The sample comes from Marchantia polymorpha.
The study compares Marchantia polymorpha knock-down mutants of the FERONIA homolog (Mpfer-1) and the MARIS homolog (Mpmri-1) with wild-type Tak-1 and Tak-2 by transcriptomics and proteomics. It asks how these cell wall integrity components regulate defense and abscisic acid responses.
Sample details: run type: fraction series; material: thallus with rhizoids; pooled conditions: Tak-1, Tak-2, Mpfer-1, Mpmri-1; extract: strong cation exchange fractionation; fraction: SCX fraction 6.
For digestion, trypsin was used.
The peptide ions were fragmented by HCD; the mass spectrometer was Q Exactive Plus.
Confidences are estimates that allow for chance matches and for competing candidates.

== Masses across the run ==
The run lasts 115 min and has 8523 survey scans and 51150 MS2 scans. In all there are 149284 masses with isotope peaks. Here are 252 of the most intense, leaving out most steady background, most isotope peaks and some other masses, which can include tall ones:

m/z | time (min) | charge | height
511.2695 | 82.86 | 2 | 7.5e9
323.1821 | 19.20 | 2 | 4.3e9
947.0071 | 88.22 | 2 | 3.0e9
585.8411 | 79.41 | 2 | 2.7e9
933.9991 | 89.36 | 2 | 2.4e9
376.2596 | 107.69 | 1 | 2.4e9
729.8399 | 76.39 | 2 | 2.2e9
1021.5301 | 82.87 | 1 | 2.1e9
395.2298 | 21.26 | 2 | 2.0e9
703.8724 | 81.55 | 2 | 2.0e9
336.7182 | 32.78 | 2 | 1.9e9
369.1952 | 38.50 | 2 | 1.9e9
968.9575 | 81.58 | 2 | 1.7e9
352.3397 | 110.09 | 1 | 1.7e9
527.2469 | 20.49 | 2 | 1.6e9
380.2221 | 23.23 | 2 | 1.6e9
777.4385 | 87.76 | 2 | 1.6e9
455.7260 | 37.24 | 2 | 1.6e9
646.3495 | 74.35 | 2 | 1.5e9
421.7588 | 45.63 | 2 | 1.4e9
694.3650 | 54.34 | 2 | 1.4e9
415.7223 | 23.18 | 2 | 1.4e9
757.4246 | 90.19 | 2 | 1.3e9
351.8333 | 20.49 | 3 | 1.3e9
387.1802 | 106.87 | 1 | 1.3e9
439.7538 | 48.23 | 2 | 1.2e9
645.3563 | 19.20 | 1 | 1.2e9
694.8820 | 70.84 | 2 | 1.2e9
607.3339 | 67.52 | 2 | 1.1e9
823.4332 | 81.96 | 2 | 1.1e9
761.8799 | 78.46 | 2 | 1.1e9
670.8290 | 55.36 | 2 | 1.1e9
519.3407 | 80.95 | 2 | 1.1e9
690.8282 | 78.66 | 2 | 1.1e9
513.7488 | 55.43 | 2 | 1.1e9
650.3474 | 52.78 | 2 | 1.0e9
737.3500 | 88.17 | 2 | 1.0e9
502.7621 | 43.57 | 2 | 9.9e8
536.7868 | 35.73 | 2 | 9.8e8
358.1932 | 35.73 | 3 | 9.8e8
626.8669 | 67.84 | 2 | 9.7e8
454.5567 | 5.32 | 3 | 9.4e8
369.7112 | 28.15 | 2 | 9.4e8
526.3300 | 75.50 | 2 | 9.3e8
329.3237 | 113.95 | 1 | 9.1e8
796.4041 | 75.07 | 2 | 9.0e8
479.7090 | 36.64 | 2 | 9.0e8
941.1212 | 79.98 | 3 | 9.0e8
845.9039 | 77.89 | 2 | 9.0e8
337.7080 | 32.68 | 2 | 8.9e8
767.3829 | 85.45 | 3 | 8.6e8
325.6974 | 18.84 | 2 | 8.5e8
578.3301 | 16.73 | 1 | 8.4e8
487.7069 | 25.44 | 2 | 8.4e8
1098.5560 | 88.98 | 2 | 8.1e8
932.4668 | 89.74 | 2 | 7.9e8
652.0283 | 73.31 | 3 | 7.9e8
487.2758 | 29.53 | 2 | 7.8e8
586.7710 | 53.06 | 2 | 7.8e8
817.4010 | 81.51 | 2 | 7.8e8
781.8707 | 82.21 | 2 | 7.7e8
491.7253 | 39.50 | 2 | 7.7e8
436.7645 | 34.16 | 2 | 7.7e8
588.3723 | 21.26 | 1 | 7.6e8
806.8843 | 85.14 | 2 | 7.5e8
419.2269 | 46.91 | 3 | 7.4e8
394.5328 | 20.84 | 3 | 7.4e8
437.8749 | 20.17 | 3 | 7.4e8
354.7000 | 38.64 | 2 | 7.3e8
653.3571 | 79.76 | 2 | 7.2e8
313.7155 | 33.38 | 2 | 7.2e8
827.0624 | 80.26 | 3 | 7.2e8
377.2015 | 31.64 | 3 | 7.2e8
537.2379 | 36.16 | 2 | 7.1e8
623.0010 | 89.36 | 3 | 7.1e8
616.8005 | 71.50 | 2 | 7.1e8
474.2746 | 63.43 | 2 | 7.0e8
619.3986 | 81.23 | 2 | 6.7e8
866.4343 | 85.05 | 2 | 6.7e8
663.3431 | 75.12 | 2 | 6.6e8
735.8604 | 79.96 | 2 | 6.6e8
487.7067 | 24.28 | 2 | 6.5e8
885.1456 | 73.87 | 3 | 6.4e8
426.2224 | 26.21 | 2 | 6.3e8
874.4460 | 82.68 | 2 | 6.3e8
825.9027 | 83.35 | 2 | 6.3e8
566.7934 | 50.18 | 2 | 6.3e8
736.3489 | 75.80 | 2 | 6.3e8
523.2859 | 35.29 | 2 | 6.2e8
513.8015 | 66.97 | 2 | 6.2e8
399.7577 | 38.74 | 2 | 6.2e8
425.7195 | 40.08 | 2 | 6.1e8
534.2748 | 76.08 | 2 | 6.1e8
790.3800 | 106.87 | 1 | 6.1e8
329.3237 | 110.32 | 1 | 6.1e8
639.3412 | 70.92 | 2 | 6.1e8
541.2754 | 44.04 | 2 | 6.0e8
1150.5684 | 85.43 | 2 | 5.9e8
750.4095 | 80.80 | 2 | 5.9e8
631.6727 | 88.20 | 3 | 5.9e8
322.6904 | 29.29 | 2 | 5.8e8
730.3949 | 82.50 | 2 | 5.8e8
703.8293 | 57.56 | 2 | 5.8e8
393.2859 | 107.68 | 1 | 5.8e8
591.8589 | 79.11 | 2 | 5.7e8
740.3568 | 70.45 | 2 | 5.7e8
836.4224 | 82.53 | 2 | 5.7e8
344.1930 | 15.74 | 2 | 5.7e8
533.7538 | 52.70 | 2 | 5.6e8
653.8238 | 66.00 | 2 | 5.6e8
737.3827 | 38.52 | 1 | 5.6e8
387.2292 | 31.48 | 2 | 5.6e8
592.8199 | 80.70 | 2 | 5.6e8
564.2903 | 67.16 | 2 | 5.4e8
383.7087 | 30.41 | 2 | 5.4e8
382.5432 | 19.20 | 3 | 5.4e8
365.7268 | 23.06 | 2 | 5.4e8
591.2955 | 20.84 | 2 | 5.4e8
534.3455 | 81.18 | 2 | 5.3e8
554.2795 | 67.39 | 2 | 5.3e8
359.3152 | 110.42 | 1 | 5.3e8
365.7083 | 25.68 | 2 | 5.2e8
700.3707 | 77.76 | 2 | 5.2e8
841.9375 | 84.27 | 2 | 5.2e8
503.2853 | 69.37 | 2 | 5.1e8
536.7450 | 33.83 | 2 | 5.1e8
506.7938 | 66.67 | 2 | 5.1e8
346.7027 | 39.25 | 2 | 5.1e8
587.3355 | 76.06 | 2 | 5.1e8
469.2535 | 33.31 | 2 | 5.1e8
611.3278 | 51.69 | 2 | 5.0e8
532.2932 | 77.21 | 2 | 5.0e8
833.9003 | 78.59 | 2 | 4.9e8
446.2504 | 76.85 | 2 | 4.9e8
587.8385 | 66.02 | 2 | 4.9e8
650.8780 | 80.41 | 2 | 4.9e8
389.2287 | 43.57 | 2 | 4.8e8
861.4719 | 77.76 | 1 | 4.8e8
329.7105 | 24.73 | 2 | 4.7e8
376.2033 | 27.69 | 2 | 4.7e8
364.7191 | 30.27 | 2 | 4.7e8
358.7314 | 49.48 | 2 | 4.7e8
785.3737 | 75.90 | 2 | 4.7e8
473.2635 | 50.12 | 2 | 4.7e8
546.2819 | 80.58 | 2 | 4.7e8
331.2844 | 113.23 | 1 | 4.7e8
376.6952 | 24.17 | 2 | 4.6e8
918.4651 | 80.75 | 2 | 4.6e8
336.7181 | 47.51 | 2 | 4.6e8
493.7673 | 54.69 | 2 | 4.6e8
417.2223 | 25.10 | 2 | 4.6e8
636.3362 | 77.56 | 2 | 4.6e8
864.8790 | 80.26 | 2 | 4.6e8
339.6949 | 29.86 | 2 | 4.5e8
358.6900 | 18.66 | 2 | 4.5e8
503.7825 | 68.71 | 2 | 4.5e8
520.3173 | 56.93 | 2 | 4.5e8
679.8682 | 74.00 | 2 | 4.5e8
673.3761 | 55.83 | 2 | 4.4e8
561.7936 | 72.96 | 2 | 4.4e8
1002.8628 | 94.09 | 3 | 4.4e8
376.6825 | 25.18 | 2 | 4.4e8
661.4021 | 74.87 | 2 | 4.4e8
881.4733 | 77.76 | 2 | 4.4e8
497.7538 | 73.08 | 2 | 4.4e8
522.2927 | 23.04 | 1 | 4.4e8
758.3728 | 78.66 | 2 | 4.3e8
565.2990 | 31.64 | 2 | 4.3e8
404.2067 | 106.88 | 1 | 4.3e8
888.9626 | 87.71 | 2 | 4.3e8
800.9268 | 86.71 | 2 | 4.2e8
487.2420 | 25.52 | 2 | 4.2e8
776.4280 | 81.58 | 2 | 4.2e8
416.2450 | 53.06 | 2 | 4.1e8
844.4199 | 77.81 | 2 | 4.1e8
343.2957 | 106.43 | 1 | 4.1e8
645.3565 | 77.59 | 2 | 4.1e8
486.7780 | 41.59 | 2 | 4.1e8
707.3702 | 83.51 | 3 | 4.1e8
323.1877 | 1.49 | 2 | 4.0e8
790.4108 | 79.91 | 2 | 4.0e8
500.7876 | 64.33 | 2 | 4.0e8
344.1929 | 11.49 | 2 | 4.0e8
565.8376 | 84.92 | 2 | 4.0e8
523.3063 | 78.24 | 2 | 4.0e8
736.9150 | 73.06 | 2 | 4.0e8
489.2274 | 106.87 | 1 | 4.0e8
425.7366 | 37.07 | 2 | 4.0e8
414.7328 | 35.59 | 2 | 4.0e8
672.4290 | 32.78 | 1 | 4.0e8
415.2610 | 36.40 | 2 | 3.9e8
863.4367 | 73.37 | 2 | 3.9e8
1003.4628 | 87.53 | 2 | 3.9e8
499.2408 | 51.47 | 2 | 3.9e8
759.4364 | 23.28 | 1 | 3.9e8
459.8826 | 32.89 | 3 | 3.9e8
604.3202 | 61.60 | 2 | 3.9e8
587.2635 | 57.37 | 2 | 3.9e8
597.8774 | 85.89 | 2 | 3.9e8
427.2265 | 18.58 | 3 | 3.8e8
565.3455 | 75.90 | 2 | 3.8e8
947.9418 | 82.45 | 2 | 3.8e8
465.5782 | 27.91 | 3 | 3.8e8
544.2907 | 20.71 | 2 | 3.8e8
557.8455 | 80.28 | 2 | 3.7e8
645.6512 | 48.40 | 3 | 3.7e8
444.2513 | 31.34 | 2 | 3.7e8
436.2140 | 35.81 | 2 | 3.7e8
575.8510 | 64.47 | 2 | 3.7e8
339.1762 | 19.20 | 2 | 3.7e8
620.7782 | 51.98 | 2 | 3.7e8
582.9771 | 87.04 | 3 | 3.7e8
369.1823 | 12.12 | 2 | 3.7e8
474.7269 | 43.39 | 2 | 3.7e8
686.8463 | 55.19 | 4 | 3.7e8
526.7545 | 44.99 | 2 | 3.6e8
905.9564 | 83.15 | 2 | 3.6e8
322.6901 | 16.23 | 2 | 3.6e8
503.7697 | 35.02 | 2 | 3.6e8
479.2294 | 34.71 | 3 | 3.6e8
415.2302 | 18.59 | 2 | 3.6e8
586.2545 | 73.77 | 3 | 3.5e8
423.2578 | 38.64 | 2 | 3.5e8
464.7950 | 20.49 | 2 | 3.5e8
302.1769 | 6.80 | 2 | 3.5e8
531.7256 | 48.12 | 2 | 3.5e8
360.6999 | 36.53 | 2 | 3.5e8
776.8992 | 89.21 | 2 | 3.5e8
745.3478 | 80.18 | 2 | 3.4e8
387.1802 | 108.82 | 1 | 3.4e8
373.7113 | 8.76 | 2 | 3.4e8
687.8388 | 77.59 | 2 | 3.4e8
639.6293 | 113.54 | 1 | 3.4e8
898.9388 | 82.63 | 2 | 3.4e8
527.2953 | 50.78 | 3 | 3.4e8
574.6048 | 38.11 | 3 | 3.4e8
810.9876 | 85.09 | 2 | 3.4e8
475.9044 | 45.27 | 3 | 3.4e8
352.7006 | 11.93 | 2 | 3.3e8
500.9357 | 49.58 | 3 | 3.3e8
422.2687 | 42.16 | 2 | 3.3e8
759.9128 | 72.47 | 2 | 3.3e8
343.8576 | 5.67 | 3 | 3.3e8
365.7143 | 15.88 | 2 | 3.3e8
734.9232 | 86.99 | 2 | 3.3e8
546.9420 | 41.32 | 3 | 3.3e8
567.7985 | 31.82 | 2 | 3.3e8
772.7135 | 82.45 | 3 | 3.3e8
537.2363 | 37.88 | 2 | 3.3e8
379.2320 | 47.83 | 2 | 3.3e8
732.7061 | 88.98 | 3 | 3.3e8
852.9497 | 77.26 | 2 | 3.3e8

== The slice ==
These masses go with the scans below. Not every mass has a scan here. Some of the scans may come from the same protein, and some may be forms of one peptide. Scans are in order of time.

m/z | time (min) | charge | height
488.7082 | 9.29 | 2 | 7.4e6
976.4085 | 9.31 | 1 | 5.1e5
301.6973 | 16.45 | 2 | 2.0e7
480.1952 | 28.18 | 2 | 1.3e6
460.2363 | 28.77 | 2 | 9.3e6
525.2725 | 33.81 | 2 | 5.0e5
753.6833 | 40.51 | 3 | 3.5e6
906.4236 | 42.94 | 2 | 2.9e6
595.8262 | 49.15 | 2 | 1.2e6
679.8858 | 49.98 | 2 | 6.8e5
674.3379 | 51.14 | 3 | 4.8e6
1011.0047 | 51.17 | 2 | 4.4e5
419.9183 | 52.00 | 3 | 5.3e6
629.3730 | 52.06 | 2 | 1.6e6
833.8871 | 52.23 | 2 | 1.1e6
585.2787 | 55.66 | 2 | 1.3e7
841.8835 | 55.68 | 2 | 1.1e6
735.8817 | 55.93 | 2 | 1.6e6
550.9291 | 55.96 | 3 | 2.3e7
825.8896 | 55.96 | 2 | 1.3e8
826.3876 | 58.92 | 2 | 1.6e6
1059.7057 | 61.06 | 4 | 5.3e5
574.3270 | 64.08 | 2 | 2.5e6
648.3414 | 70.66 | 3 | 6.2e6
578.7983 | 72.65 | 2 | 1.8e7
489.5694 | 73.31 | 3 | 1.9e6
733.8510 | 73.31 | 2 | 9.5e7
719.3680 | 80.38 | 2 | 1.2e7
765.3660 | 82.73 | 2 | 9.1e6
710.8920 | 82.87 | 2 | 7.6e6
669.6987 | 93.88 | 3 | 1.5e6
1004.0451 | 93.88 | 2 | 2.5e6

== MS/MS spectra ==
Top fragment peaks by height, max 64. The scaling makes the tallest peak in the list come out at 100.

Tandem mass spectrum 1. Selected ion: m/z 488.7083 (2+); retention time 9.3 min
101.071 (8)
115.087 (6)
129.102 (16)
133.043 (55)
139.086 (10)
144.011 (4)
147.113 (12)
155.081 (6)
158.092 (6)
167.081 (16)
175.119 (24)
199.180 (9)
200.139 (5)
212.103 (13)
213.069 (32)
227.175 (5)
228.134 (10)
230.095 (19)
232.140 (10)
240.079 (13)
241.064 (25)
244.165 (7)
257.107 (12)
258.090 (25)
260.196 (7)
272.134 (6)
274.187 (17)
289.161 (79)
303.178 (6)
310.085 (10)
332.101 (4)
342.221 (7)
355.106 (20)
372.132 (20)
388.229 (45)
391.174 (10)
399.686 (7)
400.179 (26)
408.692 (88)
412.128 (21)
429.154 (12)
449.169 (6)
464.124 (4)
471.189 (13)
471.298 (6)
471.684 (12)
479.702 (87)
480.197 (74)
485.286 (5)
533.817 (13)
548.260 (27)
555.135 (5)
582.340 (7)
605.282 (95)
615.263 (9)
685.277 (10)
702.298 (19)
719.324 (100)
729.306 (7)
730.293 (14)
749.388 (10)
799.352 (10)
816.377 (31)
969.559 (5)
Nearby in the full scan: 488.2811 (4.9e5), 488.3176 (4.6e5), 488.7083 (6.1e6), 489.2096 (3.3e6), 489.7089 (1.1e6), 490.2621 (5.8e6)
Ion assignments: {"175.119": "y1", "232.140": "y2", "289.161": "y3", "388.229": "y4", "548.260": "y5", "605.282": "y6", "719.324": "y7", "816.377": "y8", "408.692": "y8^2", "258.090": "b2", "372.132": "b3", "429.154": "b4", "158.092": "y1-NH3", "272.134": "y3-NH3", "702.298": "y7-NH3", "799.352": "y8-NH3", "400.179": "y8-NH3^2", "240.079": "b2-H2O", "355.106": "b3-NH3", "412.128": "b4-NH3", "133.043": "a1", "230.095": "a2", "479.702": "p-H2O^2", "480.197": "p-NH3^2", "212.103": "PN internal", "332.101": "NGC(cam) internal"}
First choice: C(cam)PNGC(cam)VGGR, firm, 99%
Source protein: Chitin-binding type-1 domain-containing protein (Mp_7g03030, A0AAF6BVL1)

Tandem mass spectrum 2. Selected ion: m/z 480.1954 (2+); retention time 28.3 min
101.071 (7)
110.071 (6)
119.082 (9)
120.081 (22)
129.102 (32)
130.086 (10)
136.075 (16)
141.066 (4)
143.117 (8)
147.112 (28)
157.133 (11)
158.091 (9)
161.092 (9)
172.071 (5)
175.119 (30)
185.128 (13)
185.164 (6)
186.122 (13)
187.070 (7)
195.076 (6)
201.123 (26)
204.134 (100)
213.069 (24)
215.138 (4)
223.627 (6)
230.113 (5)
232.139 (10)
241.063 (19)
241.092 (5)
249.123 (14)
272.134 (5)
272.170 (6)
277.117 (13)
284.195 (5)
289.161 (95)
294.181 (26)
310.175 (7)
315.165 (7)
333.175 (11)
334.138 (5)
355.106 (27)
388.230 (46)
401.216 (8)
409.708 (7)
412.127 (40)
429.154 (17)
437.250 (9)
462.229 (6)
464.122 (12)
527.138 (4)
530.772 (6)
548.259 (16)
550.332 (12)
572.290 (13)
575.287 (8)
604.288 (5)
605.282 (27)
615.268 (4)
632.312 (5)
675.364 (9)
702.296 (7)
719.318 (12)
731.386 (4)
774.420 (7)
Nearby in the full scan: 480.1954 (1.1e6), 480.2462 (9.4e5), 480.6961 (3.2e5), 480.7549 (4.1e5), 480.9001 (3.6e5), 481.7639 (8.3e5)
Compared with scan 1, the neutral mass is about 17.03 Da lighter. Recurring here: that scan's y1, y2, y3, y4, y5, y6 and y7. Shifted by that mass: that scan's b2 to 241.063, b3 to 355.106, b4 to 412.127.
Ion assignments: {"175.119": "y1", "232.139": "y2", "289.161": "y3", "388.230": "y4", "548.259": "y5", "605.282": "y6", "719.318": "y7", "241.063": "b2", "355.106": "b3", "412.127": "b4", "158.091": "y1-NH3", "272.134": "y3-NH3", "702.296": "y7-NH3", "213.069": "a2", "429.154": "PNGC(cam) internal"}
First choice: C(pyrocam)PNGC(cam)VGGR, fair, 75%
Source protein: Chitin-binding type-1 domain-containing protein (Mp_7g03030, A0AAF6BVL1), if the peptide is right

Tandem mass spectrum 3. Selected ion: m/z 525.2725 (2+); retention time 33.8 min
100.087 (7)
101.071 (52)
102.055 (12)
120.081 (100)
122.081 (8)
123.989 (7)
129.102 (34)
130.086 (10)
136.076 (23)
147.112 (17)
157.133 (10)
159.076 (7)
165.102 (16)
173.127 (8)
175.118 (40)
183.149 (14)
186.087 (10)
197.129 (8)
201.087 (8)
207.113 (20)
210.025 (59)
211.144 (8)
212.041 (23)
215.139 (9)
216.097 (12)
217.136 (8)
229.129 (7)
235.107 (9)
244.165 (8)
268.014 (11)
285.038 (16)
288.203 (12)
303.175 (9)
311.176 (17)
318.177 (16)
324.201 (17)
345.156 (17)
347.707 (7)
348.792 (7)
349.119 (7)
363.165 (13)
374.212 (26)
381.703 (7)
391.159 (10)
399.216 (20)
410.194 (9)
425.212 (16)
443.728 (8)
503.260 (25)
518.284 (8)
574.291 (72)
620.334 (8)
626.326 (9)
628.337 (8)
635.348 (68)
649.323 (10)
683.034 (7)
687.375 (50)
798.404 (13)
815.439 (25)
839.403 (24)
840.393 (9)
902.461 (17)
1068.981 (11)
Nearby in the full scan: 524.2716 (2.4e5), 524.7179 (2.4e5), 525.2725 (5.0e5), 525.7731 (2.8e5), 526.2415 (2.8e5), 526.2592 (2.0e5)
Ion assignments: {"175.118": "y1", "303.175": "y2", "374.212": "y3", "503.260": "y4", "574.291": "y5", "687.375": "y6", "815.439": "y7", "902.461": "y8", "235.107": "b2", "363.165": "b3", "798.404": "y7-NH3", "399.216": "y7-H2O^2", "345.156": "b3-H2O", "207.113": "a2", "101.071": "imm. Q", "102.055": "imm. E", "120.081": "imm. F"}
First choice: FSQLAEAQR, firm, 99%
Source protein: G-patch domain-containing protein (AXG93_731s1100, A0A176VPK1)

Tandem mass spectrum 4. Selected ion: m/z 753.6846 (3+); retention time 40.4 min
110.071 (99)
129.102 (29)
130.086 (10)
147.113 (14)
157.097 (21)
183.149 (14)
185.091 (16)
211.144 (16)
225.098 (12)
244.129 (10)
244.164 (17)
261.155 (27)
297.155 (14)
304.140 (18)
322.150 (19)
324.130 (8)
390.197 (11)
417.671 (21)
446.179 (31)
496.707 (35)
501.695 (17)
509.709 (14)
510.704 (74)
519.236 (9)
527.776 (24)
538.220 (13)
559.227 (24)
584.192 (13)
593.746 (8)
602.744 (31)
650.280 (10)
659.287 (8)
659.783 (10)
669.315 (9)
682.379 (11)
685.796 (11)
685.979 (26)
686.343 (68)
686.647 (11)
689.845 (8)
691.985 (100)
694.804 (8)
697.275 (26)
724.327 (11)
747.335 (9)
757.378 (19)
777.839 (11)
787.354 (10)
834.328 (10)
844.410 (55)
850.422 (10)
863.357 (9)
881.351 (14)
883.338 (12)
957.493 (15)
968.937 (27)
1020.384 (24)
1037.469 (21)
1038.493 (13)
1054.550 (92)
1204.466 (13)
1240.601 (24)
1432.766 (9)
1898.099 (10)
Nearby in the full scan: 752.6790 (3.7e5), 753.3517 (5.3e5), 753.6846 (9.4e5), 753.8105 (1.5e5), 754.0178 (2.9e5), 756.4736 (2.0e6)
Ion assignments: {"147.113": "y1", "261.155": "y2", "390.197": "y3", "686.343": "y6", "757.378": "y7", "844.410": "y8", "957.493": "y9", "1054.550": "y10", "527.776": "y10^2", "1240.601": "y12", "968.937": "y18^2", "1037.469": "y19^2", "691.985": "y19^3", "185.091": "b2", "322.150": "b3", "881.351": "b8", "509.709": "b9^2", "538.220": "b10^2", "1204.466": "b11", "602.744": "b11^2", "129.102": "y1-H2O", "130.086": "y1-NH3", "244.129": "y2-NH3", "669.315": "y6-NH3", "304.140": "b3-H2O", "863.357": "b8-H2O", "593.746": "b11-H2O^2", "777.839": "b15-H2O^2", "157.097": "a2", "747.335": "p-H2O^3", "183.149": "PL-CO internal", "211.144": "PL internal", "225.098": "HS internal", "297.155": "PAQ internal", "324.130": "HGE internal", "110.071": "imm. H"}
First choice: SPHSDDELHGEPLSAPAQENK picked at isotope +1, firm, 99%
Source protein: RRM domain-containing protein (Mp_3g08610, A0AAF6AYR1)

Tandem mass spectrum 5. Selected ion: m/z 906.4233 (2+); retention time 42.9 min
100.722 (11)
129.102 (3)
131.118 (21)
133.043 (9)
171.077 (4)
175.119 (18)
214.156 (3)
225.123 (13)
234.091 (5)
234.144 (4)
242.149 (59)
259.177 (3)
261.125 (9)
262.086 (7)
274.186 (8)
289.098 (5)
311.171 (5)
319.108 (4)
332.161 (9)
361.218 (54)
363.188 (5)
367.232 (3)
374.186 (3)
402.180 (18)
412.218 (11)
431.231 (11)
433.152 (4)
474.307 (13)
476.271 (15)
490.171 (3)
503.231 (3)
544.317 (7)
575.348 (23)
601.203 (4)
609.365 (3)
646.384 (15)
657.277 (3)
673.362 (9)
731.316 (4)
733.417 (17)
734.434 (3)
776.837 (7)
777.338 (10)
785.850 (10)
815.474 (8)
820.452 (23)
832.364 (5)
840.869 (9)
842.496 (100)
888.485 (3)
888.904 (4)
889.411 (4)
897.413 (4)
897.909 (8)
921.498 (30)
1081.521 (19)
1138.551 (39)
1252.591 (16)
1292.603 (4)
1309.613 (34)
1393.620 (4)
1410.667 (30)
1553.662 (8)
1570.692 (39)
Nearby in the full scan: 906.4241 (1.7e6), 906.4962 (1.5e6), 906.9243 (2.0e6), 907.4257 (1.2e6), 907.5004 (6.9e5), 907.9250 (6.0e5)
Ion assignments: {"175.119": "y1", "274.186": "y2", "361.218": "y3", "474.307": "y4", "575.348": "y5", "646.384": "y6", "733.417": "y7", "820.452": "y8", "921.498": "y9", "1081.521": "y10", "1138.551": "y11", "1252.591": "y12", "1309.613": "y13", "1410.667": "y14", "1570.692": "y15", "785.850": "y15^2", "242.149": "b2", "402.180": "b3", "503.231": "b4", "731.316": "b7", "1393.620": "y14-NH3", "1553.662": "y15-NH3", "776.837": "y15-H2O^2", "777.338": "y15-NH3^2", "840.869": "y16-H2O^2", "225.123": "b2-NH3", "214.156": "a2", "374.186": "a3", "897.413": "p-H2O^2", "897.909": "p-NH3^2", "234.091": "C(cam)T-CO internal", "262.086": "C(cam)T internal", "289.098": "QC(cam) internal", "319.108": "C(cam)TG internal", "433.152": "C(cam)TGN internal", "133.043": "imm. C(cam)"}
First choice: IQC(cam)TGNGC(cam)TSSATISVR, firm, 99%
Source protein: Chitin-binding type-1 domain-containing protein (Mp_7g03030, A0AAF6BVL1)

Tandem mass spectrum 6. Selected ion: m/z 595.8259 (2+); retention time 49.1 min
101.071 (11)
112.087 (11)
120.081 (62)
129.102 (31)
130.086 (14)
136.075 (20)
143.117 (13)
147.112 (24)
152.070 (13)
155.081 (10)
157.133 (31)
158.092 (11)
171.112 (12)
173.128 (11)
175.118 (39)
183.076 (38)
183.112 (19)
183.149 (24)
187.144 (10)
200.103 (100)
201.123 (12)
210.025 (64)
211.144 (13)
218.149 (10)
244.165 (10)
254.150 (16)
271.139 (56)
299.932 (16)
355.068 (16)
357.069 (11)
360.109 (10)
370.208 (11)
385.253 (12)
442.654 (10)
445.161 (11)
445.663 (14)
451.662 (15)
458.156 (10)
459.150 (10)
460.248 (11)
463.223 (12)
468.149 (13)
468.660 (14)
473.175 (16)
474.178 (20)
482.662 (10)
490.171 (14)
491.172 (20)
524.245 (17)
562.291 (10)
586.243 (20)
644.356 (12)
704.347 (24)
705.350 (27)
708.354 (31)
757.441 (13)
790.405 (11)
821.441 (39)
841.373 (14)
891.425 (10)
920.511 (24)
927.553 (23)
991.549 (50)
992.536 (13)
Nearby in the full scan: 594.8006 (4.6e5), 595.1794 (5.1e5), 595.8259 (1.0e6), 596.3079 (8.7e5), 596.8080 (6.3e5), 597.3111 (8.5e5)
Ion assignments: {"147.112": "y1", "218.149": "y2", "708.354": "y6", "821.441": "y7", "920.511": "y8", "991.549": "y9", "200.103": "b2", "271.139": "b3", "370.208": "b4", "129.102": "y1-H2O", "130.086": "y1-NH3", "201.123": "y2-NH3", "644.356": "y6-CH4SO", "757.441": "y7-CH4SO", "927.553": "y9-CH4SO", "183.076": "b2-NH3", "101.071": "imm. Q"}
First choice: AQAVITEM(ox)LAK, firm, 99%
Source protein: RRM domain-containing protein (Mp_3g08610, A0AAF6AYR1)

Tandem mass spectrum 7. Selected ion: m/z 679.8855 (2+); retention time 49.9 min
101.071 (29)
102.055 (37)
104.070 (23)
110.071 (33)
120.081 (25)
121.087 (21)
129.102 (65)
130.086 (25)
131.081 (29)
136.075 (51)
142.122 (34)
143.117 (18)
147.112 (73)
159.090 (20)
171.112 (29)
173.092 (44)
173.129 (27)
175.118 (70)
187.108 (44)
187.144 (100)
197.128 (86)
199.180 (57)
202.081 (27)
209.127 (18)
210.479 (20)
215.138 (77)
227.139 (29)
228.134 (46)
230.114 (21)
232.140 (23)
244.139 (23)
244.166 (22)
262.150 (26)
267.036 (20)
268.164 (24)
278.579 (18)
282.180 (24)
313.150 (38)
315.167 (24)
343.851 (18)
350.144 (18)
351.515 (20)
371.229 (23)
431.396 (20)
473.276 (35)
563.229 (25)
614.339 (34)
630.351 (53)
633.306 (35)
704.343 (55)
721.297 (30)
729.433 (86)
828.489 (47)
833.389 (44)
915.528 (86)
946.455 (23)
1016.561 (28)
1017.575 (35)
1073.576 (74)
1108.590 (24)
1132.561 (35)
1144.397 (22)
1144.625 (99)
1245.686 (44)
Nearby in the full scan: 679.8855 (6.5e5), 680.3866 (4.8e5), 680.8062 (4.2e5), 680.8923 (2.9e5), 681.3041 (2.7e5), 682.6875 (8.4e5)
Ion assignments: {"147.112": "y1", "729.433": "y6", "828.489": "y7", "915.528": "y8", "1016.561": "y9", "1073.576": "y10", "1144.625": "y11", "1245.686": "y12", "215.138": "b2", "630.351": "b7", "129.102": "y1-H2O", "130.086": "y1-NH3", "371.229": "y3-NH3", "614.339": "y12-H2O^2", "197.128": "b2-H2O", "268.164": "b3-H2O", "187.144": "a2", "230.114": "TAG internal", "101.071": "imm. Q"}
First choice: ITAGTSVVNQQLK, firm, 99%
Source protein: RRM domain-containing protein (Mp_3g08610, A0AAF6AYR1)

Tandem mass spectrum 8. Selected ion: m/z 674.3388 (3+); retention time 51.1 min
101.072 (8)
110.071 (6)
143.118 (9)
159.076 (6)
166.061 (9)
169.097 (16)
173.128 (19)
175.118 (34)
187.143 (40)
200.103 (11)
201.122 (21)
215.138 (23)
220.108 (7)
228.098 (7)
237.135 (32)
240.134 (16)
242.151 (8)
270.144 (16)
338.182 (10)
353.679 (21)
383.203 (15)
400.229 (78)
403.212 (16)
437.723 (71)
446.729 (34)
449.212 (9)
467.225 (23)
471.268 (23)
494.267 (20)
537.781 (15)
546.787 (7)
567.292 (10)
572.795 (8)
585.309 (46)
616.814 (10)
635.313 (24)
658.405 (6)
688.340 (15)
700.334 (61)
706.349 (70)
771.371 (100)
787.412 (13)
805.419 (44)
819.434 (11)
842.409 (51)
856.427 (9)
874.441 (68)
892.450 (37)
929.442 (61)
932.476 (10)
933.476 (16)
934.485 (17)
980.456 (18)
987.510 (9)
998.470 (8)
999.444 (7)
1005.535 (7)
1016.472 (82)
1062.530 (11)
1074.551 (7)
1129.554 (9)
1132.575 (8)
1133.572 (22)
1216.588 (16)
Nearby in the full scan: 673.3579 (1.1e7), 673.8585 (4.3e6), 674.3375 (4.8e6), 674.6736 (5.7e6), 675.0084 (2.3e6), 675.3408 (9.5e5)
Ion assignments: {"175.118": "y1", "400.229": "y3", "471.268": "y4", "585.309": "y5", "700.334": "y6", "771.371": "y7", "842.409": "y8", "929.442": "y9", "1016.472": "y10", "1129.554": "y11", "1216.588": "y12", "237.135": "b2", "338.182": "b3", "467.225": "b4", "635.313": "b6", "706.349": "b7", "353.679": "b7^2", "805.419": "b8", "403.212": "b8^2", "892.450": "b9", "446.729": "b9^2", "1005.535": "b10", "546.787": "b11^2", "383.203": "y3-NH3", "998.470": "y10-H2O", "999.444": "y10-NH3", "449.212": "b4-H2O", "688.340": "b7-H2O", "787.412": "b8-H2O", "874.441": "b9-H2O", "437.723": "b9-H2O^2", "494.267": "b10-H2O^2", "1074.551": "b11-H2O", "537.781": "b11-H2O^2", "616.814": "b13-H2O^2", "159.076": "SA internal", "169.097": "PA internal", "173.128": "SL-CO internal", "201.122": "SL internal", "240.134": "PAA internal", "242.151": "AAV internal", "101.072": "imm. Q", "110.071": "imm. H"}
First choice: VHTEPAAVSLSSAADNAPQR, firm, 99%
Source protein: RRM domain-containing protein (Mp_3g08610, A0AAF6AYR1)

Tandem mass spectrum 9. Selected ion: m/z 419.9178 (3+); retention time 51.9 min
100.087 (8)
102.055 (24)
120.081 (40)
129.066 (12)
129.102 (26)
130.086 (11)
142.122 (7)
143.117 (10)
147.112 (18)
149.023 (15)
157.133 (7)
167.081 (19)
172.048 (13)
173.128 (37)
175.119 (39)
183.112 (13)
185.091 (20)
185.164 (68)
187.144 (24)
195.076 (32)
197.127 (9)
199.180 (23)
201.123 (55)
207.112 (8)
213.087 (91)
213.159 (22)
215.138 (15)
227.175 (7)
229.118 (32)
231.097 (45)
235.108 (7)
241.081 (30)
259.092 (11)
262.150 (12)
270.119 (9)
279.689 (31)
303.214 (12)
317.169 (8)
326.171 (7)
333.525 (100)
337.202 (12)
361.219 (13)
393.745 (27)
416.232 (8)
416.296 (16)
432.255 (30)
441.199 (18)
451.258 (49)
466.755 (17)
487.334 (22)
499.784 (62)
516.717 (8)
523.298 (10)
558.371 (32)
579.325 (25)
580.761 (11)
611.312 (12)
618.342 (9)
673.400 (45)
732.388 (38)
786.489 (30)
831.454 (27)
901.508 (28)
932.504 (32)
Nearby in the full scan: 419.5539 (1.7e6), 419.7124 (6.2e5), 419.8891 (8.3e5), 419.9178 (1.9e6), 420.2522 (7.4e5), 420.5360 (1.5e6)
Ion assignments: {"147.112": "y1", "618.342": "y5", "732.388": "y6", "831.454": "y7", "416.232": "y7^2", "932.504": "y8", "466.755": "y8^2", "523.298": "y9^2", "213.159": "b2", "499.784": "b9^2", "129.102": "y1-H2O", "130.086": "y1-NH3", "185.164": "a2"}
First choice: VLITVNDDKIK, firm, 99%
Source protein: Uncharacterized protein (AXG93_2024s1060, A0A176VJA8)
Likely co-fragmented peptide: EEPDLDAALKR [z=3] - y1 175.119, b2 259.092, y2 303.214, y3 416.296, y4 487.334, y5 558.371, y6 673.400, y8 901.508

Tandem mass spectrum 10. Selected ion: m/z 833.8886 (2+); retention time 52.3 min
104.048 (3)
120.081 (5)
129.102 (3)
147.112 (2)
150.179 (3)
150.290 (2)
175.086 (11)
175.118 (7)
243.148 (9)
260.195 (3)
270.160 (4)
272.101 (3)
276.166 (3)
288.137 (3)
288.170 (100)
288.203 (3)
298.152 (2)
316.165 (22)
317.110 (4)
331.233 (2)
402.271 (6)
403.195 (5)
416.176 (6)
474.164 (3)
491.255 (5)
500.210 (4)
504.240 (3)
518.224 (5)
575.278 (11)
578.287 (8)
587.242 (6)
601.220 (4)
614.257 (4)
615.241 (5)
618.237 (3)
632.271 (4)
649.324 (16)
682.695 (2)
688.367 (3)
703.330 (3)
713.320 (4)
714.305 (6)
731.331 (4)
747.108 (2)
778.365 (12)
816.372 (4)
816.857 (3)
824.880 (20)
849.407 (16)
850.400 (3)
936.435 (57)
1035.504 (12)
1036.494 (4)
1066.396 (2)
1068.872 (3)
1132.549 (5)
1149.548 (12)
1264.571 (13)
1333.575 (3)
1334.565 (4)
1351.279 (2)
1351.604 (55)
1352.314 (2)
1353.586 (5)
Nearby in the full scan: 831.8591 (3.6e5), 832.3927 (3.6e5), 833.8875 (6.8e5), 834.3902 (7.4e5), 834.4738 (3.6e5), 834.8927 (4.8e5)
Ion assignments: {"175.118": "y1", "276.166": "y2", "491.255": "y4", "578.287": "y5", "649.324": "y6", "778.365": "y7", "849.407": "y8", "936.435": "y9", "1035.504": "y10", "1149.548": "y11", "575.278": "y11^2", "1264.571": "y12", "1351.604": "y13", "316.165": "b2", "403.195": "b3", "518.224": "b4", "632.271": "b5", "731.331": "b6", "298.152": "b2-H2O", "500.210": "b4-H2O", "614.257": "b5-H2O", "615.241": "b5-NH3", "713.320": "b6-H2O", "714.305": "b6-NH3", "175.086": "a1", "288.170": "a2", "824.880": "p-H2O^2", "317.110": "SDN internal", "416.176": "SDNV internal"}
First choice: W(ox)ISDNVSAEASSQTR, fair, 75%
Source protein: Triosephosphate isomerase (AXG93_1467s1070, A0A176WM57), if the peptide is right

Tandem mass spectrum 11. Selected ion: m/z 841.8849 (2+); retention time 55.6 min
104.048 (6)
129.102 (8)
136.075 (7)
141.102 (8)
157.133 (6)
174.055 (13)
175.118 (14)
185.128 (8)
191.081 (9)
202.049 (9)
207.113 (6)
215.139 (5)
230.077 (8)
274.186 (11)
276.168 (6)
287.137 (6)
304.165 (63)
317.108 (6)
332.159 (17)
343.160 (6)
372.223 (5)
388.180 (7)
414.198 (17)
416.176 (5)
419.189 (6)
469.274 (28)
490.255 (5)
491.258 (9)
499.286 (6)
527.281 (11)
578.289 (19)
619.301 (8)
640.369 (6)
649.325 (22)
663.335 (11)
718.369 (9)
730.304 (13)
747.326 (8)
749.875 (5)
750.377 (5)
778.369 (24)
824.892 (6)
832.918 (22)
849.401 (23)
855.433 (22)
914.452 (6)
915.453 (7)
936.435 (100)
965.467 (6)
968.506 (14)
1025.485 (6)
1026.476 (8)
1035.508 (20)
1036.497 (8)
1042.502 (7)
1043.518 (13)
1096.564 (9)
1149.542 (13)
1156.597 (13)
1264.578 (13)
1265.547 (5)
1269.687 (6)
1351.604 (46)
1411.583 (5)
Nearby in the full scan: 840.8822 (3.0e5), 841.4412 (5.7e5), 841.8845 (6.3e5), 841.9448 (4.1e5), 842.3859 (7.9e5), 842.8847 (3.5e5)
Ion assignments: {"175.118": "y1", "276.168": "y2", "491.258": "y4", "578.289": "y5", "649.325": "y6", "778.369": "y7", "849.401": "y8", "936.435": "y9", "1035.508": "y10", "1149.542": "y11", "1264.578": "y12", "1351.604": "y13", "332.159": "b2", "419.189": "b3", "747.326": "b6", "730.304": "b6-NH3", "191.081": "a1", "304.165": "a2", "230.077": "DN internal", "317.108": "SDN internal", "416.176": "SDNV internal"}
First choice: W(diox)ISDNVSAEASSQTR, good, 90%
Source protein: Triosephosphate isomerase (AXG93_1467s1070, A0A176WM57)

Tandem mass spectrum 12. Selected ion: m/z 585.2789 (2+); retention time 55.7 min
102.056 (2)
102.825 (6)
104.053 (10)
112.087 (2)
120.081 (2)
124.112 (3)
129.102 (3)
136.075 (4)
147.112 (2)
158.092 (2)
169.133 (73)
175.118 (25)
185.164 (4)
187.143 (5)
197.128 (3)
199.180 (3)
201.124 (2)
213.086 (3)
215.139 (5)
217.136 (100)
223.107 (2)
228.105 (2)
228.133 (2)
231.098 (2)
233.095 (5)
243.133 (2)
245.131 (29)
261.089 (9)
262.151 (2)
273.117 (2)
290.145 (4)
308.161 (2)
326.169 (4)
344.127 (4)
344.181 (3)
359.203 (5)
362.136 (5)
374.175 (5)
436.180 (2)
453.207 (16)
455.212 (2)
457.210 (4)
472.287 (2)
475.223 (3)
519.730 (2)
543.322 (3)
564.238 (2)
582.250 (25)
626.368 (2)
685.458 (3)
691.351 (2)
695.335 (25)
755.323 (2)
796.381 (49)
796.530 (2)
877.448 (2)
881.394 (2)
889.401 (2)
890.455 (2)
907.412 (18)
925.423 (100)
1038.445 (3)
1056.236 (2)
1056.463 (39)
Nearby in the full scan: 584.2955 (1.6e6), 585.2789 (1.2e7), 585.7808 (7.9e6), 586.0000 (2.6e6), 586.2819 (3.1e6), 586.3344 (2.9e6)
Ion assignments: {"175.118": "y1", "290.145": "y2", "453.207": "y3", "582.250": "y4", "695.335": "y5", "796.381": "y6", "925.423": "y7", "1056.463": "y8", "245.131": "b2", "374.175": "b3", "475.223": "b4", "158.092": "y1-NH3", "273.117": "y2-NH3", "436.180": "y3-NH3", "564.238": "y4-H2O", "907.412": "y7-H2O", "1038.445": "y8-H2O", "519.730": "y8-H2O^2", "457.210": "b4-H2O", "217.136": "a2", "187.143": "TL-CO internal", "197.128": "TL-H2O internal", "213.086": "ET-H2O internal", "215.139": "TL internal", "231.098": "ET internal", "233.095": "ME-CO internal", "243.133": "LE internal", "261.089": "ME internal", "326.169": "ETL-H2O internal", "344.127": "MET-H2O internal", "344.181": "ETL internal", "362.136": "MET internal", "102.056": "imm. E", "104.053": "imm. M", "112.087": "imm. R-NH3", "136.075": "imm. Y"}
First choice: IMETLEYDR, firm, 99%
Source protein: Metallo-beta-lactamase domain-containing protein (AXG93_1544s1100, A0A176VQA1)

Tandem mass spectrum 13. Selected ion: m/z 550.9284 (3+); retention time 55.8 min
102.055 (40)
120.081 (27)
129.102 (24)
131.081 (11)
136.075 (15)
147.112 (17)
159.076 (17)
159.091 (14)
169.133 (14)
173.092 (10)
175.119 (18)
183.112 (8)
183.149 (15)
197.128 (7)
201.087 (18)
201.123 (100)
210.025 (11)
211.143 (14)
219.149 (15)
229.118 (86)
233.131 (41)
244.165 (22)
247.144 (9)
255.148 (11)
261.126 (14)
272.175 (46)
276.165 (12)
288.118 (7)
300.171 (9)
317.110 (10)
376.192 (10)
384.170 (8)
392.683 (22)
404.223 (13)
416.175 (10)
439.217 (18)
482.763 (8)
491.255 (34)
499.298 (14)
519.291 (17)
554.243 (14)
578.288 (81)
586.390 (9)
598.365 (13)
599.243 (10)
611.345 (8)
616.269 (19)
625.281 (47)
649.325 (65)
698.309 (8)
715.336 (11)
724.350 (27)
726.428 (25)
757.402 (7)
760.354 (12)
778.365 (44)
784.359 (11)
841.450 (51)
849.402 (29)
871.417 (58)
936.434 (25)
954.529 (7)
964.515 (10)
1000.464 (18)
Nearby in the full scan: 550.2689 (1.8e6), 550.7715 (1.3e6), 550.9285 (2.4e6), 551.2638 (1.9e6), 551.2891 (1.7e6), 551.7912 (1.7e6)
Relative to scan 11, this peptide measures about 31.99 Da lighter. The peaks in common include that scan's y1, y2, y4, y5, y6, y7, y8 and y9. Moved by the same mass: that scan's b2 to 300.171, b6 to 715.336.
Ion assignments: {"175.119": "y1", "276.165": "y2", "404.223": "y3", "491.255": "y4", "578.288": "y5", "649.325": "y6", "778.365": "y7", "849.402": "y8", "936.434": "y9", "300.171": "b2", "616.269": "b5", "715.336": "b6", "760.354": "y7-H2O", "599.243": "b5-NH3", "698.309": "b6-NH3", "784.359": "b7-H2O", "272.175": "a2", "288.118": "SAE internal", "317.110": "SDN internal", "416.175": "SDNV internal", "102.055": "imm. E", "159.091": "imm. W"}
First choice: WISDNVSAEASSQTR, firm, 99%
Source protein: Triosephosphate isomerase (AXG93_1467s1070, A0A176WM57)
Likely co-fragmented peptide: M(ox)LDGAVNLPR [z=2] - b2 261.126, y4 499.298, y5 598.365, y8 841.450, y9 954.529

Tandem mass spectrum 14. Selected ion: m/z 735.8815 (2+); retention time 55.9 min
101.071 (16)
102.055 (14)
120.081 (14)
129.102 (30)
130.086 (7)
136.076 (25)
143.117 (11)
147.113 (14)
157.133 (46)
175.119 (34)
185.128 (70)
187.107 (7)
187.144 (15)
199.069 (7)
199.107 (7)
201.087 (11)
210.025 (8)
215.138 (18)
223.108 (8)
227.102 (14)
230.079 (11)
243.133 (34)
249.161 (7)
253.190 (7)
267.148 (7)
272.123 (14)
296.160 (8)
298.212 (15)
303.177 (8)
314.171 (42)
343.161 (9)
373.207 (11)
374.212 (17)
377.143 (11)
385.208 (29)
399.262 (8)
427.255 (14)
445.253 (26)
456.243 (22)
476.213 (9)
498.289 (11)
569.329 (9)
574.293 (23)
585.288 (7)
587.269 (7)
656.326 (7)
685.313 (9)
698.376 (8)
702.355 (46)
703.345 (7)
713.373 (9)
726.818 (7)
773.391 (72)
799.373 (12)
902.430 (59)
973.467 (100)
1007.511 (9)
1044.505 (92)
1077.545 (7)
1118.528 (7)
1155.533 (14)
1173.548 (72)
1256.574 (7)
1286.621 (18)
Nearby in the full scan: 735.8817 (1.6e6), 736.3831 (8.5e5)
Ion assignments: {"175.119": "y1", "303.177": "y2", "374.212": "y3", "445.253": "y4", "574.293": "y5", "702.355": "y6", "773.391": "y7", "902.430": "y8", "973.467": "y9", "1044.505": "y10", "1173.548": "y11", "1286.621": "y12", "185.128": "b2", "298.212": "b3", "427.255": "b4", "498.289": "b5", "569.329": "b6", "698.376": "b7", "1155.533": "y11-H2O", "157.133": "a2", "399.262": "a4", "201.087": "EA internal", "215.138": "IE-CO internal", "243.133": "IE internal", "272.123": "EAA internal", "296.160": "AIE-H2O internal", "314.171": "AIE internal", "343.161": "AAEA internal", "385.208": "AIEA internal", "101.071": "imm. Q", "102.055": "imm. E"}
First choice: LAIEAAEAQEAAQR, firm, 99%
Source protein: Uncharacterized protein (AXG93_2818s1330, A0A176VZ20)

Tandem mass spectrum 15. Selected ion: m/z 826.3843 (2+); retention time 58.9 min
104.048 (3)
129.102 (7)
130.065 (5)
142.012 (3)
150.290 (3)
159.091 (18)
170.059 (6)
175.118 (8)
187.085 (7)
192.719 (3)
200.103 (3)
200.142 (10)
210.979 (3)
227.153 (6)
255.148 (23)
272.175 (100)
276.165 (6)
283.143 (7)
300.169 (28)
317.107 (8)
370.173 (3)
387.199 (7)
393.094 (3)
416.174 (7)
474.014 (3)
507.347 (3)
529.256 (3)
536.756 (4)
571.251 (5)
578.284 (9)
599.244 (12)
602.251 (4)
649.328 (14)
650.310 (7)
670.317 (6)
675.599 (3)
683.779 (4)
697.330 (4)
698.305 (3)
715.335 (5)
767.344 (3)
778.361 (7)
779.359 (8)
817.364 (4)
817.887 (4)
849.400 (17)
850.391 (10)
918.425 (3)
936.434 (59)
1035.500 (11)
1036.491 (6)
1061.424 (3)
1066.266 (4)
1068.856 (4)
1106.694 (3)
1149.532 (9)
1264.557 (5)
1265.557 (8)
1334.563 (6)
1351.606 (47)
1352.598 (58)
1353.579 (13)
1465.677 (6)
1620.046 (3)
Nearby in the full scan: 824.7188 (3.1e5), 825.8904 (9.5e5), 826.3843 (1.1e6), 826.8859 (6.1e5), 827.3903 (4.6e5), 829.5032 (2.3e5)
Ion assignments: {"175.118": "y1", "276.165": "y2", "578.284": "y5", "649.328": "y6", "778.361": "y7", "849.400": "y8", "936.434": "y9", "1035.500": "y10", "1149.532": "y11", "1264.557": "y12", "1351.606": "y13", "300.169": "b2", "387.199": "b3", "715.335": "b6", "918.425": "y9-H2O", "1334.563": "y13-NH3", "599.244": "b5-NH3", "697.330": "b6-H2O", "698.305": "b6-NH3", "272.175": "a2", "817.364": "p-NH3^2", "317.107": "SDN internal", "416.174": "SDNV internal", "159.091": "imm. W", "779.359": "y7 M+1", "1265.557": "y12 M+1", "1352.598": "y13 M+1"}
First choice: WISDNVSAEASSQTR picked at isotope +1, good, 85%
Source protein: Triosephosphate isomerase (AXG93_1467s1070, A0A176WM57)

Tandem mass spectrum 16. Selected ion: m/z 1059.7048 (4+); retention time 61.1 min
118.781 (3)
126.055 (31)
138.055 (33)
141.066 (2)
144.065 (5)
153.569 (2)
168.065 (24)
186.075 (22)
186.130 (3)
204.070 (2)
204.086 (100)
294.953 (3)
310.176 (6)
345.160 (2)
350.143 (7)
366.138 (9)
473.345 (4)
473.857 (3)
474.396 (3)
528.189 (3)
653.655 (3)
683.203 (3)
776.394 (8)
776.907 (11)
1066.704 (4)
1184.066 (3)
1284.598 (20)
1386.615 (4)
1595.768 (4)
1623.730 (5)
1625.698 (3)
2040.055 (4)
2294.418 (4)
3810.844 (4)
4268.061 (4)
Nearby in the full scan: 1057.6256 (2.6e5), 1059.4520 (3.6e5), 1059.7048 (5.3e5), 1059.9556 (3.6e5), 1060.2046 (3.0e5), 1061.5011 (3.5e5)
Ion assignments: no ion series assigned
First choice: no reliable match

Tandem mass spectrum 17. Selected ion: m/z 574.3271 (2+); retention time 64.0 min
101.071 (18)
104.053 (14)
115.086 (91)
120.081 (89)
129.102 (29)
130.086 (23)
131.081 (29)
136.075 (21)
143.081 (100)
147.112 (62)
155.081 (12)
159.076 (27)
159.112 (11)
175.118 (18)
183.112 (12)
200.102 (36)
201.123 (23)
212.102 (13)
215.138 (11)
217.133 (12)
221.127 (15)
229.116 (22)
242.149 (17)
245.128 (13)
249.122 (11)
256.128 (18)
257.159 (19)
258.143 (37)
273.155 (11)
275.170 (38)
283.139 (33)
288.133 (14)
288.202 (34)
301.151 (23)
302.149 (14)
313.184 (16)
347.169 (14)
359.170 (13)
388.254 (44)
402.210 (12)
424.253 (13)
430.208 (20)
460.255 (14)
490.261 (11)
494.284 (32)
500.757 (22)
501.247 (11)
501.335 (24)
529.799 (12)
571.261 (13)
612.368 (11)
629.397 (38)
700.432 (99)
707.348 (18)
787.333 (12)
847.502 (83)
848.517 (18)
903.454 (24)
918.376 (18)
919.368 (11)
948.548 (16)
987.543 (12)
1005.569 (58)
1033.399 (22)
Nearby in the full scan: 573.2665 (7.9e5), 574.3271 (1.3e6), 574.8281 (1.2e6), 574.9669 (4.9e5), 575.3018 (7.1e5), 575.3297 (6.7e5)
Ion assignments: {"147.112": "y1", "275.170": "y2", "388.254": "y3", "501.335": "y4", "629.397": "y5", "700.432": "y6", "847.502": "y7", "424.253": "y7^2", "948.548": "y8", "1005.569": "y9", "143.081": "b2", "200.102": "b3", "301.151": "b4", "129.102": "y1-H2O", "130.086": "y1-NH3", "257.159": "y2-H2O", "258.143": "y2-NH3", "612.368": "y5-NH3", "494.284": "y9-H2O^2", "529.799": "y10-H2O^2", "283.139": "b4-H2O", "430.208": "b5-H2O", "501.247": "b6-H2O", "115.086": "a2", "273.155": "a4", "131.081": "GT-CO internal", "159.076": "GT internal", "221.127": "TF-CO internal", "242.149": "QI internal", "249.122": "TF internal", "313.184": "AQI internal", "347.169": "FAQ internal", "460.255": "FAQI internal", "101.071": "imm. Q", "120.081": "imm. F"}
First choice: AAGTFAQIIQK, firm, 99%
Source protein: Large ribosomal subunit protein uL2m (RPL2, P26859)

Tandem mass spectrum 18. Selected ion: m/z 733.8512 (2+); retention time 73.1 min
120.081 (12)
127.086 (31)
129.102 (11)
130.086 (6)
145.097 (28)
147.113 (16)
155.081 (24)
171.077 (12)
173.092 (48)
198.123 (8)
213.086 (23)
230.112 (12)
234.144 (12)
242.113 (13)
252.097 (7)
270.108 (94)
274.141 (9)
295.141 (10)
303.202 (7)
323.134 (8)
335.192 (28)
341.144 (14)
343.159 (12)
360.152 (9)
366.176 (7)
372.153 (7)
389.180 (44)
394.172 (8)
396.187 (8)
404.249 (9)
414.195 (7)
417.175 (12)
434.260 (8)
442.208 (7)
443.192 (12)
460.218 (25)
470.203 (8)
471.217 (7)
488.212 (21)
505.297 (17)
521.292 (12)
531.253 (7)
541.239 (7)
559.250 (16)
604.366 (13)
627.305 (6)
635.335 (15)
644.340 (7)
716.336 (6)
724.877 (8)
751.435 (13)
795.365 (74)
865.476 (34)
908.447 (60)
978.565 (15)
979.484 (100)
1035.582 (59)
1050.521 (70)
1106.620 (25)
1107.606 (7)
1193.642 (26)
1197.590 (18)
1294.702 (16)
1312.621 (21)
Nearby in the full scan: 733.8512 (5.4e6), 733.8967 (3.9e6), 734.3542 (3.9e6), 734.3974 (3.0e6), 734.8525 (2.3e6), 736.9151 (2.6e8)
Ion assignments: {"147.113": "y1", "234.144": "y2", "335.192": "y3", "434.260": "y4", "521.292": "y5", "635.335": "y6", "795.365": "y7", "908.447": "y8", "979.484": "y9", "1050.521": "y10", "1197.590": "y11", "1312.621": "y12", "155.081": "b2", "270.108": "b3", "417.175": "b4", "488.212": "b5", "559.250": "b6", "129.102": "y1-H2O", "130.086": "y1-NH3", "389.180": "y7-H2O^2", "252.097": "b3-H2O", "470.203": "b5-H2O", "541.239": "b6-H2O", "127.086": "a2", "242.113": "a3", "460.218": "a5", "531.253": "a6", "213.086": "PD internal", "360.152": "PDF internal", "120.081": "imm. F"}
First choice: GPDFAAIC(cam)NSVTSK, firm, 99%
Source protein: Triosephosphate isomerase (AXG93_1467s1070, A0A176WM57)

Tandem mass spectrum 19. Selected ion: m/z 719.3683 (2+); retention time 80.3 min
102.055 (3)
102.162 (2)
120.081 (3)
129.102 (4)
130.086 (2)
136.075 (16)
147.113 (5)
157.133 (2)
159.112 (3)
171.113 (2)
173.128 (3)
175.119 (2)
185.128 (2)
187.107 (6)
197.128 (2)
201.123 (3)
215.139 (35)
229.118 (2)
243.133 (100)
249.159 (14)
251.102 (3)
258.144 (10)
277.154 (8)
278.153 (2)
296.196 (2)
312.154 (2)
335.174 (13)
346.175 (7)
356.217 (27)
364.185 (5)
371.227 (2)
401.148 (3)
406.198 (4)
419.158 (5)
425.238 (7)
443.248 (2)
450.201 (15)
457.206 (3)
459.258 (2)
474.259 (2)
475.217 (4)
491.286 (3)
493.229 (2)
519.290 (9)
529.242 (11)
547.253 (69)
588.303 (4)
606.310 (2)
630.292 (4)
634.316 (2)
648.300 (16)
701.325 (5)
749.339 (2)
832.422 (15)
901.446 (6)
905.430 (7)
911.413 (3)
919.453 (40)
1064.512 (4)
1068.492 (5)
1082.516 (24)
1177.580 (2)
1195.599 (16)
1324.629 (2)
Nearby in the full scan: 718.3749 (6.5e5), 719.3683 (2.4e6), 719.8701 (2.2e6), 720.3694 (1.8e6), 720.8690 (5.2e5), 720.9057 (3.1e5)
Ion assignments: {"175.119": "y1", "832.422": "y7", "919.453": "y8", "1082.516": "y9", "1195.599": "y10", "1324.629": "y11", "243.133": "b2", "356.217": "b3", "606.310": "b5", "901.446": "y8-H2O", "1064.512": "y9-H2O", "1177.580": "y10-H2O", "588.303": "b5-H2O", "215.139": "a2", "159.112": "SV-CO internal", "187.107": "SV internal", "249.159": "IY-CO internal", "251.102": "YS internal", "277.154": "IY internal", "346.175": "IYS-H2O internal", "364.185": "IYS internal", "406.198": "EIY internal", "493.229": "EIYS internal", "102.055": "imm. E", "136.075": "imm. Y"}
First choice: IEIYSNSVQQTR, tentative, 60%

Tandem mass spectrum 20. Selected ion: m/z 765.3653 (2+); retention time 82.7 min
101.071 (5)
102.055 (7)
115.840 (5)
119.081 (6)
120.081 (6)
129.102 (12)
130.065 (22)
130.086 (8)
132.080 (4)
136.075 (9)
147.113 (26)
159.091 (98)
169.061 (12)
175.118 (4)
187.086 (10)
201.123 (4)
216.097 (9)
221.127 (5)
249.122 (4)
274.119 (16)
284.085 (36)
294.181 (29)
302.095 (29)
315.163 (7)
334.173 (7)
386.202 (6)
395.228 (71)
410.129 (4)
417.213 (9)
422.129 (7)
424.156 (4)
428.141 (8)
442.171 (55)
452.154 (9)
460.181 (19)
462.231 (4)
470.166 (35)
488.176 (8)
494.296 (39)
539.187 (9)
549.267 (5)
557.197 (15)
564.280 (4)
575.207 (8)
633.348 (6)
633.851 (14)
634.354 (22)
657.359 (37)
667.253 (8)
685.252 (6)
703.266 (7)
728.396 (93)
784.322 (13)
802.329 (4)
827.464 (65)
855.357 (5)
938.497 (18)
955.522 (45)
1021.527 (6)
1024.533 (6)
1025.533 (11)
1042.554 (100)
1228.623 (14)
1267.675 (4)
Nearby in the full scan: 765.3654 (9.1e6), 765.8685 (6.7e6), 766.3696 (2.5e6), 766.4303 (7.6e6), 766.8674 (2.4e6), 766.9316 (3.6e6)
Ion assignments: {"147.113": "y1", "294.181": "y2", "395.228": "y3", "494.296": "y4", "657.359": "y5", "728.396": "y6", "827.464": "y7", "955.522": "y8", "1042.554": "y9", "1228.623": "y10", "302.095": "b3", "488.176": "b4", "575.207": "b5", "703.266": "b6", "802.329": "b7", "129.102": "y1-H2O", "130.086": "y1-NH3", "938.497": "y8-NH3", "1025.533": "y9-NH3", "169.061": "b2-H2O", "284.085": "b3-H2O", "470.166": "b4-H2O", "557.197": "b5-H2O", "685.252": "b6-H2O", "784.322": "b7-H2O", "855.357": "b8-H2O", "102.055": "a1", "460.181": "a4", "201.123": "VT internal", "216.097": "SQ internal", "221.127": "TF-CO internal", "249.122": "TF internal", "274.119": "WS internal", "315.163": "SQV internal", "334.173": "VAY internal", "386.202": "SQVA internal", "462.231": "QVAY internal", "101.071": "imm. Q", "120.081": "imm. F", "136.075": "imm. Y", "159.091": "imm. W"}
First choice: EGDWSQVAYVTFK, firm, 99%
Source protein: RRM domain-containing protein (Mp_3g08610, A0AAF6AYR1)

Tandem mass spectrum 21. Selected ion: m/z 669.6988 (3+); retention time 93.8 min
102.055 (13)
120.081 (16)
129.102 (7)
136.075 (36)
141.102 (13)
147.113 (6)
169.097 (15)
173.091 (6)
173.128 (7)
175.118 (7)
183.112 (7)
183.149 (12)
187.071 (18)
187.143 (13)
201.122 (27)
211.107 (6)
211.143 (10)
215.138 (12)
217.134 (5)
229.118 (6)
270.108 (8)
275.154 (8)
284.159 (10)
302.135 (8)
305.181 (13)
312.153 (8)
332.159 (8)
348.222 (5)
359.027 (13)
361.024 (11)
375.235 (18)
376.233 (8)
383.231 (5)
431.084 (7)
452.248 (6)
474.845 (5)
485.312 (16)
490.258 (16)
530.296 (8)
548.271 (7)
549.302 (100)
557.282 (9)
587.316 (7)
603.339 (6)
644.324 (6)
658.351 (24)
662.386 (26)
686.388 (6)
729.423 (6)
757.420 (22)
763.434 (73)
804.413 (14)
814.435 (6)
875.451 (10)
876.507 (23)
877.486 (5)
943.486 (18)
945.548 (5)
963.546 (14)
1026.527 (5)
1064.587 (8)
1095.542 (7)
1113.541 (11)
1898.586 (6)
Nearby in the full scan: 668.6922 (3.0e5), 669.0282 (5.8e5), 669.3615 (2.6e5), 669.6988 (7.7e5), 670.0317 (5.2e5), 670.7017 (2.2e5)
Ion assignments: {"147.113": "y1", "305.181": "y3", "452.248": "y4", "549.302": "y5", "275.154": "y5^2", "662.386": "y6", "763.434": "y7", "876.507": "y8", "963.546": "y9", "1064.587": "y10", "169.097": "b2", "383.231": "b4", "530.296": "b5", "658.351": "b6", "757.420": "b7", "814.435": "b8", "943.486": "b9", "129.102": "y1-H2O", "201.122": "y2-NH3", "804.413": "y15-NH3^2", "1026.527": "b10-H2O", "141.102": "a2", "729.423": "a7", "183.149": "PI-CO internal", "187.071": "GE internal", "187.143": "IT-CO internal", "211.143": "PI internal", "215.138": "IT internal", "332.159": "PFS internal", "587.316": "PITFQ internal", "686.388": "PITFQV internal", "102.055": "imm. E", "120.081": "imm. F"}
First choice: APITFQVGETSLTLPFSAK, firm, 99%
Source protein: Uncharacterized protein (AXG93_2024s1060, A0A176VJA8)

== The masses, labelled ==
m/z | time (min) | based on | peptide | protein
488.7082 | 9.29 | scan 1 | C(cam)PNGC(cam)VGGR | Chitin-binding type-1 domain-containing protein (A0AAF6BVL1)
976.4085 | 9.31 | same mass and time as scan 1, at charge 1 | C(cam)PNGC(cam)VGGR | Chitin-binding type-1 domain-containing protein (A0AAF6BVL1)
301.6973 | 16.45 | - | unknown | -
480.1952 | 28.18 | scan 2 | C(pyrocam)PNGC(cam)VGGR (uncertain) | Chitin-binding type-1 domain-containing protein (A0AAF6BVL1), if the peptide is right
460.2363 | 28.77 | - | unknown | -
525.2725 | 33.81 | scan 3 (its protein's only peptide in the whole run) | FSQLAEAQR | G-patch domain-containing protein (A0A176VPK1) (rests on one peptide)
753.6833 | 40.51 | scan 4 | SPHSDDELHGEPLSAPAQENK picked at isotope +1 | RRM domain-containing protein (A0AAF6AYR1)
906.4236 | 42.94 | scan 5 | IQC(cam)TGNGC(cam)TSSATISVR | Chitin-binding type-1 domain-containing protein (A0AAF6BVL1)
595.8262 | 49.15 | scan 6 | AQAVITEM(ox)LAK | RRM domain-containing protein (A0AAF6AYR1)
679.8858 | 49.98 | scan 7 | ITAGTSVVNQQLK | RRM domain-containing protein (A0AAF6AYR1)
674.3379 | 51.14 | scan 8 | VHTEPAAVSLSSAADNAPQR | RRM domain-containing protein (A0AAF6AYR1)
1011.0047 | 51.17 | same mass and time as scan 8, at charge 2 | VHTEPAAVSLSSAADNAPQR | RRM domain-containing protein (A0AAF6AYR1)
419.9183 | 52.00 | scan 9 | VLITVNDDKIK | Uncharacterized protein (A0A176VJA8)
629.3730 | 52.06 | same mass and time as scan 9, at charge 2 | VLITVNDDKIK | Uncharacterized protein (A0A176VJA8)
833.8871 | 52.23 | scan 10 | W(ox)ISDNVSAEASSQTR (uncertain) | Triosephosphate isomerase (A0A176WM57), if the peptide is right
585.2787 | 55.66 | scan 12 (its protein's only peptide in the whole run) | IMETLEYDR | Metallo-beta-lactamase domain-containing protein (A0A176VQA1) (rests on one peptide)
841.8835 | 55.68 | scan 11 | W(diox)ISDNVSAEASSQTR | Triosephosphate isomerase (A0A176WM57)
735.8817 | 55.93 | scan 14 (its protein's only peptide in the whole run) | LAIEAAEAQEAAQR | Uncharacterized protein (A0A176VZ20) (rests on one peptide)
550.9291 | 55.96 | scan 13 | WISDNVSAEASSQTR | Triosephosphate isomerase (A0A176WM57)
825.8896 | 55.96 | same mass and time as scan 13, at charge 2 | WISDNVSAEASSQTR | Triosephosphate isomerase (A0A176WM57)
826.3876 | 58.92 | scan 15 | WISDNVSAEASSQTR picked at isotope +1 | Triosephosphate isomerase (A0A176WM57)
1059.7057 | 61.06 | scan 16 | unknown | -
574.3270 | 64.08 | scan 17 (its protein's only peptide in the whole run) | AAGTFAQIIQK | RPL2 (rests on one peptide)
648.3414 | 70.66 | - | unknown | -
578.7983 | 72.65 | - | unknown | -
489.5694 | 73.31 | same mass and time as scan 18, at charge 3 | GPDFAAIC(cam)NSVTSK | Triosephosphate isomerase (A0A176WM57)
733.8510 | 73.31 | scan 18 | GPDFAAIC(cam)NSVTSK | Triosephosphate isomerase (A0A176WM57)
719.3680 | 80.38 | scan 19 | IEIYSNSVQQTR (uncertain) | -
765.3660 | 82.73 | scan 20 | EGDWSQVAYVTFK | RRM domain-containing protein (A0AAF6AYR1)
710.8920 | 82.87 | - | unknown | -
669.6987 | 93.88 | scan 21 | APITFQVGETSLTLPFSAK | Uncharacterized protein (A0A176VJA8)
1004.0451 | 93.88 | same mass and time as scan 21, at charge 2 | APITFQVGETSLTLPFSAK | Uncharacterized protein (A0A176VJA8)

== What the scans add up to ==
- Scans 1 and 5: 2 peptides of Chitin-binding type-1 domain-containing protein (Mp_7g03030, A0AAF6BVL1). These scans cover residues 215-231 and 236-244 of its 275 residues. Scan 2 may belong here too.
- Scans 4, 6, 7, 8 and 20: 5 peptides of RRM domain-containing protein (Mp_3g08610, A0AAF6AYR1). These scans cover residues 38-50, 84-115, 157-169 and 258-277 of its 310 residues.
- Scans 9 and 21: 2 peptides of Uncharacterized protein (AXG93_2024s1060, A0A176VJA8). These scans cover residues 67-85 and 145-155 of its 177 residues.
- Scans 11, 13, 15 and 18: 2 peptides of Triosephosphate isomerase (AXG93_1467s1070, A0A176WM57). These scans cover residues 289-303 and 336-349 of its 353 residues. Scan 10 may belong here too.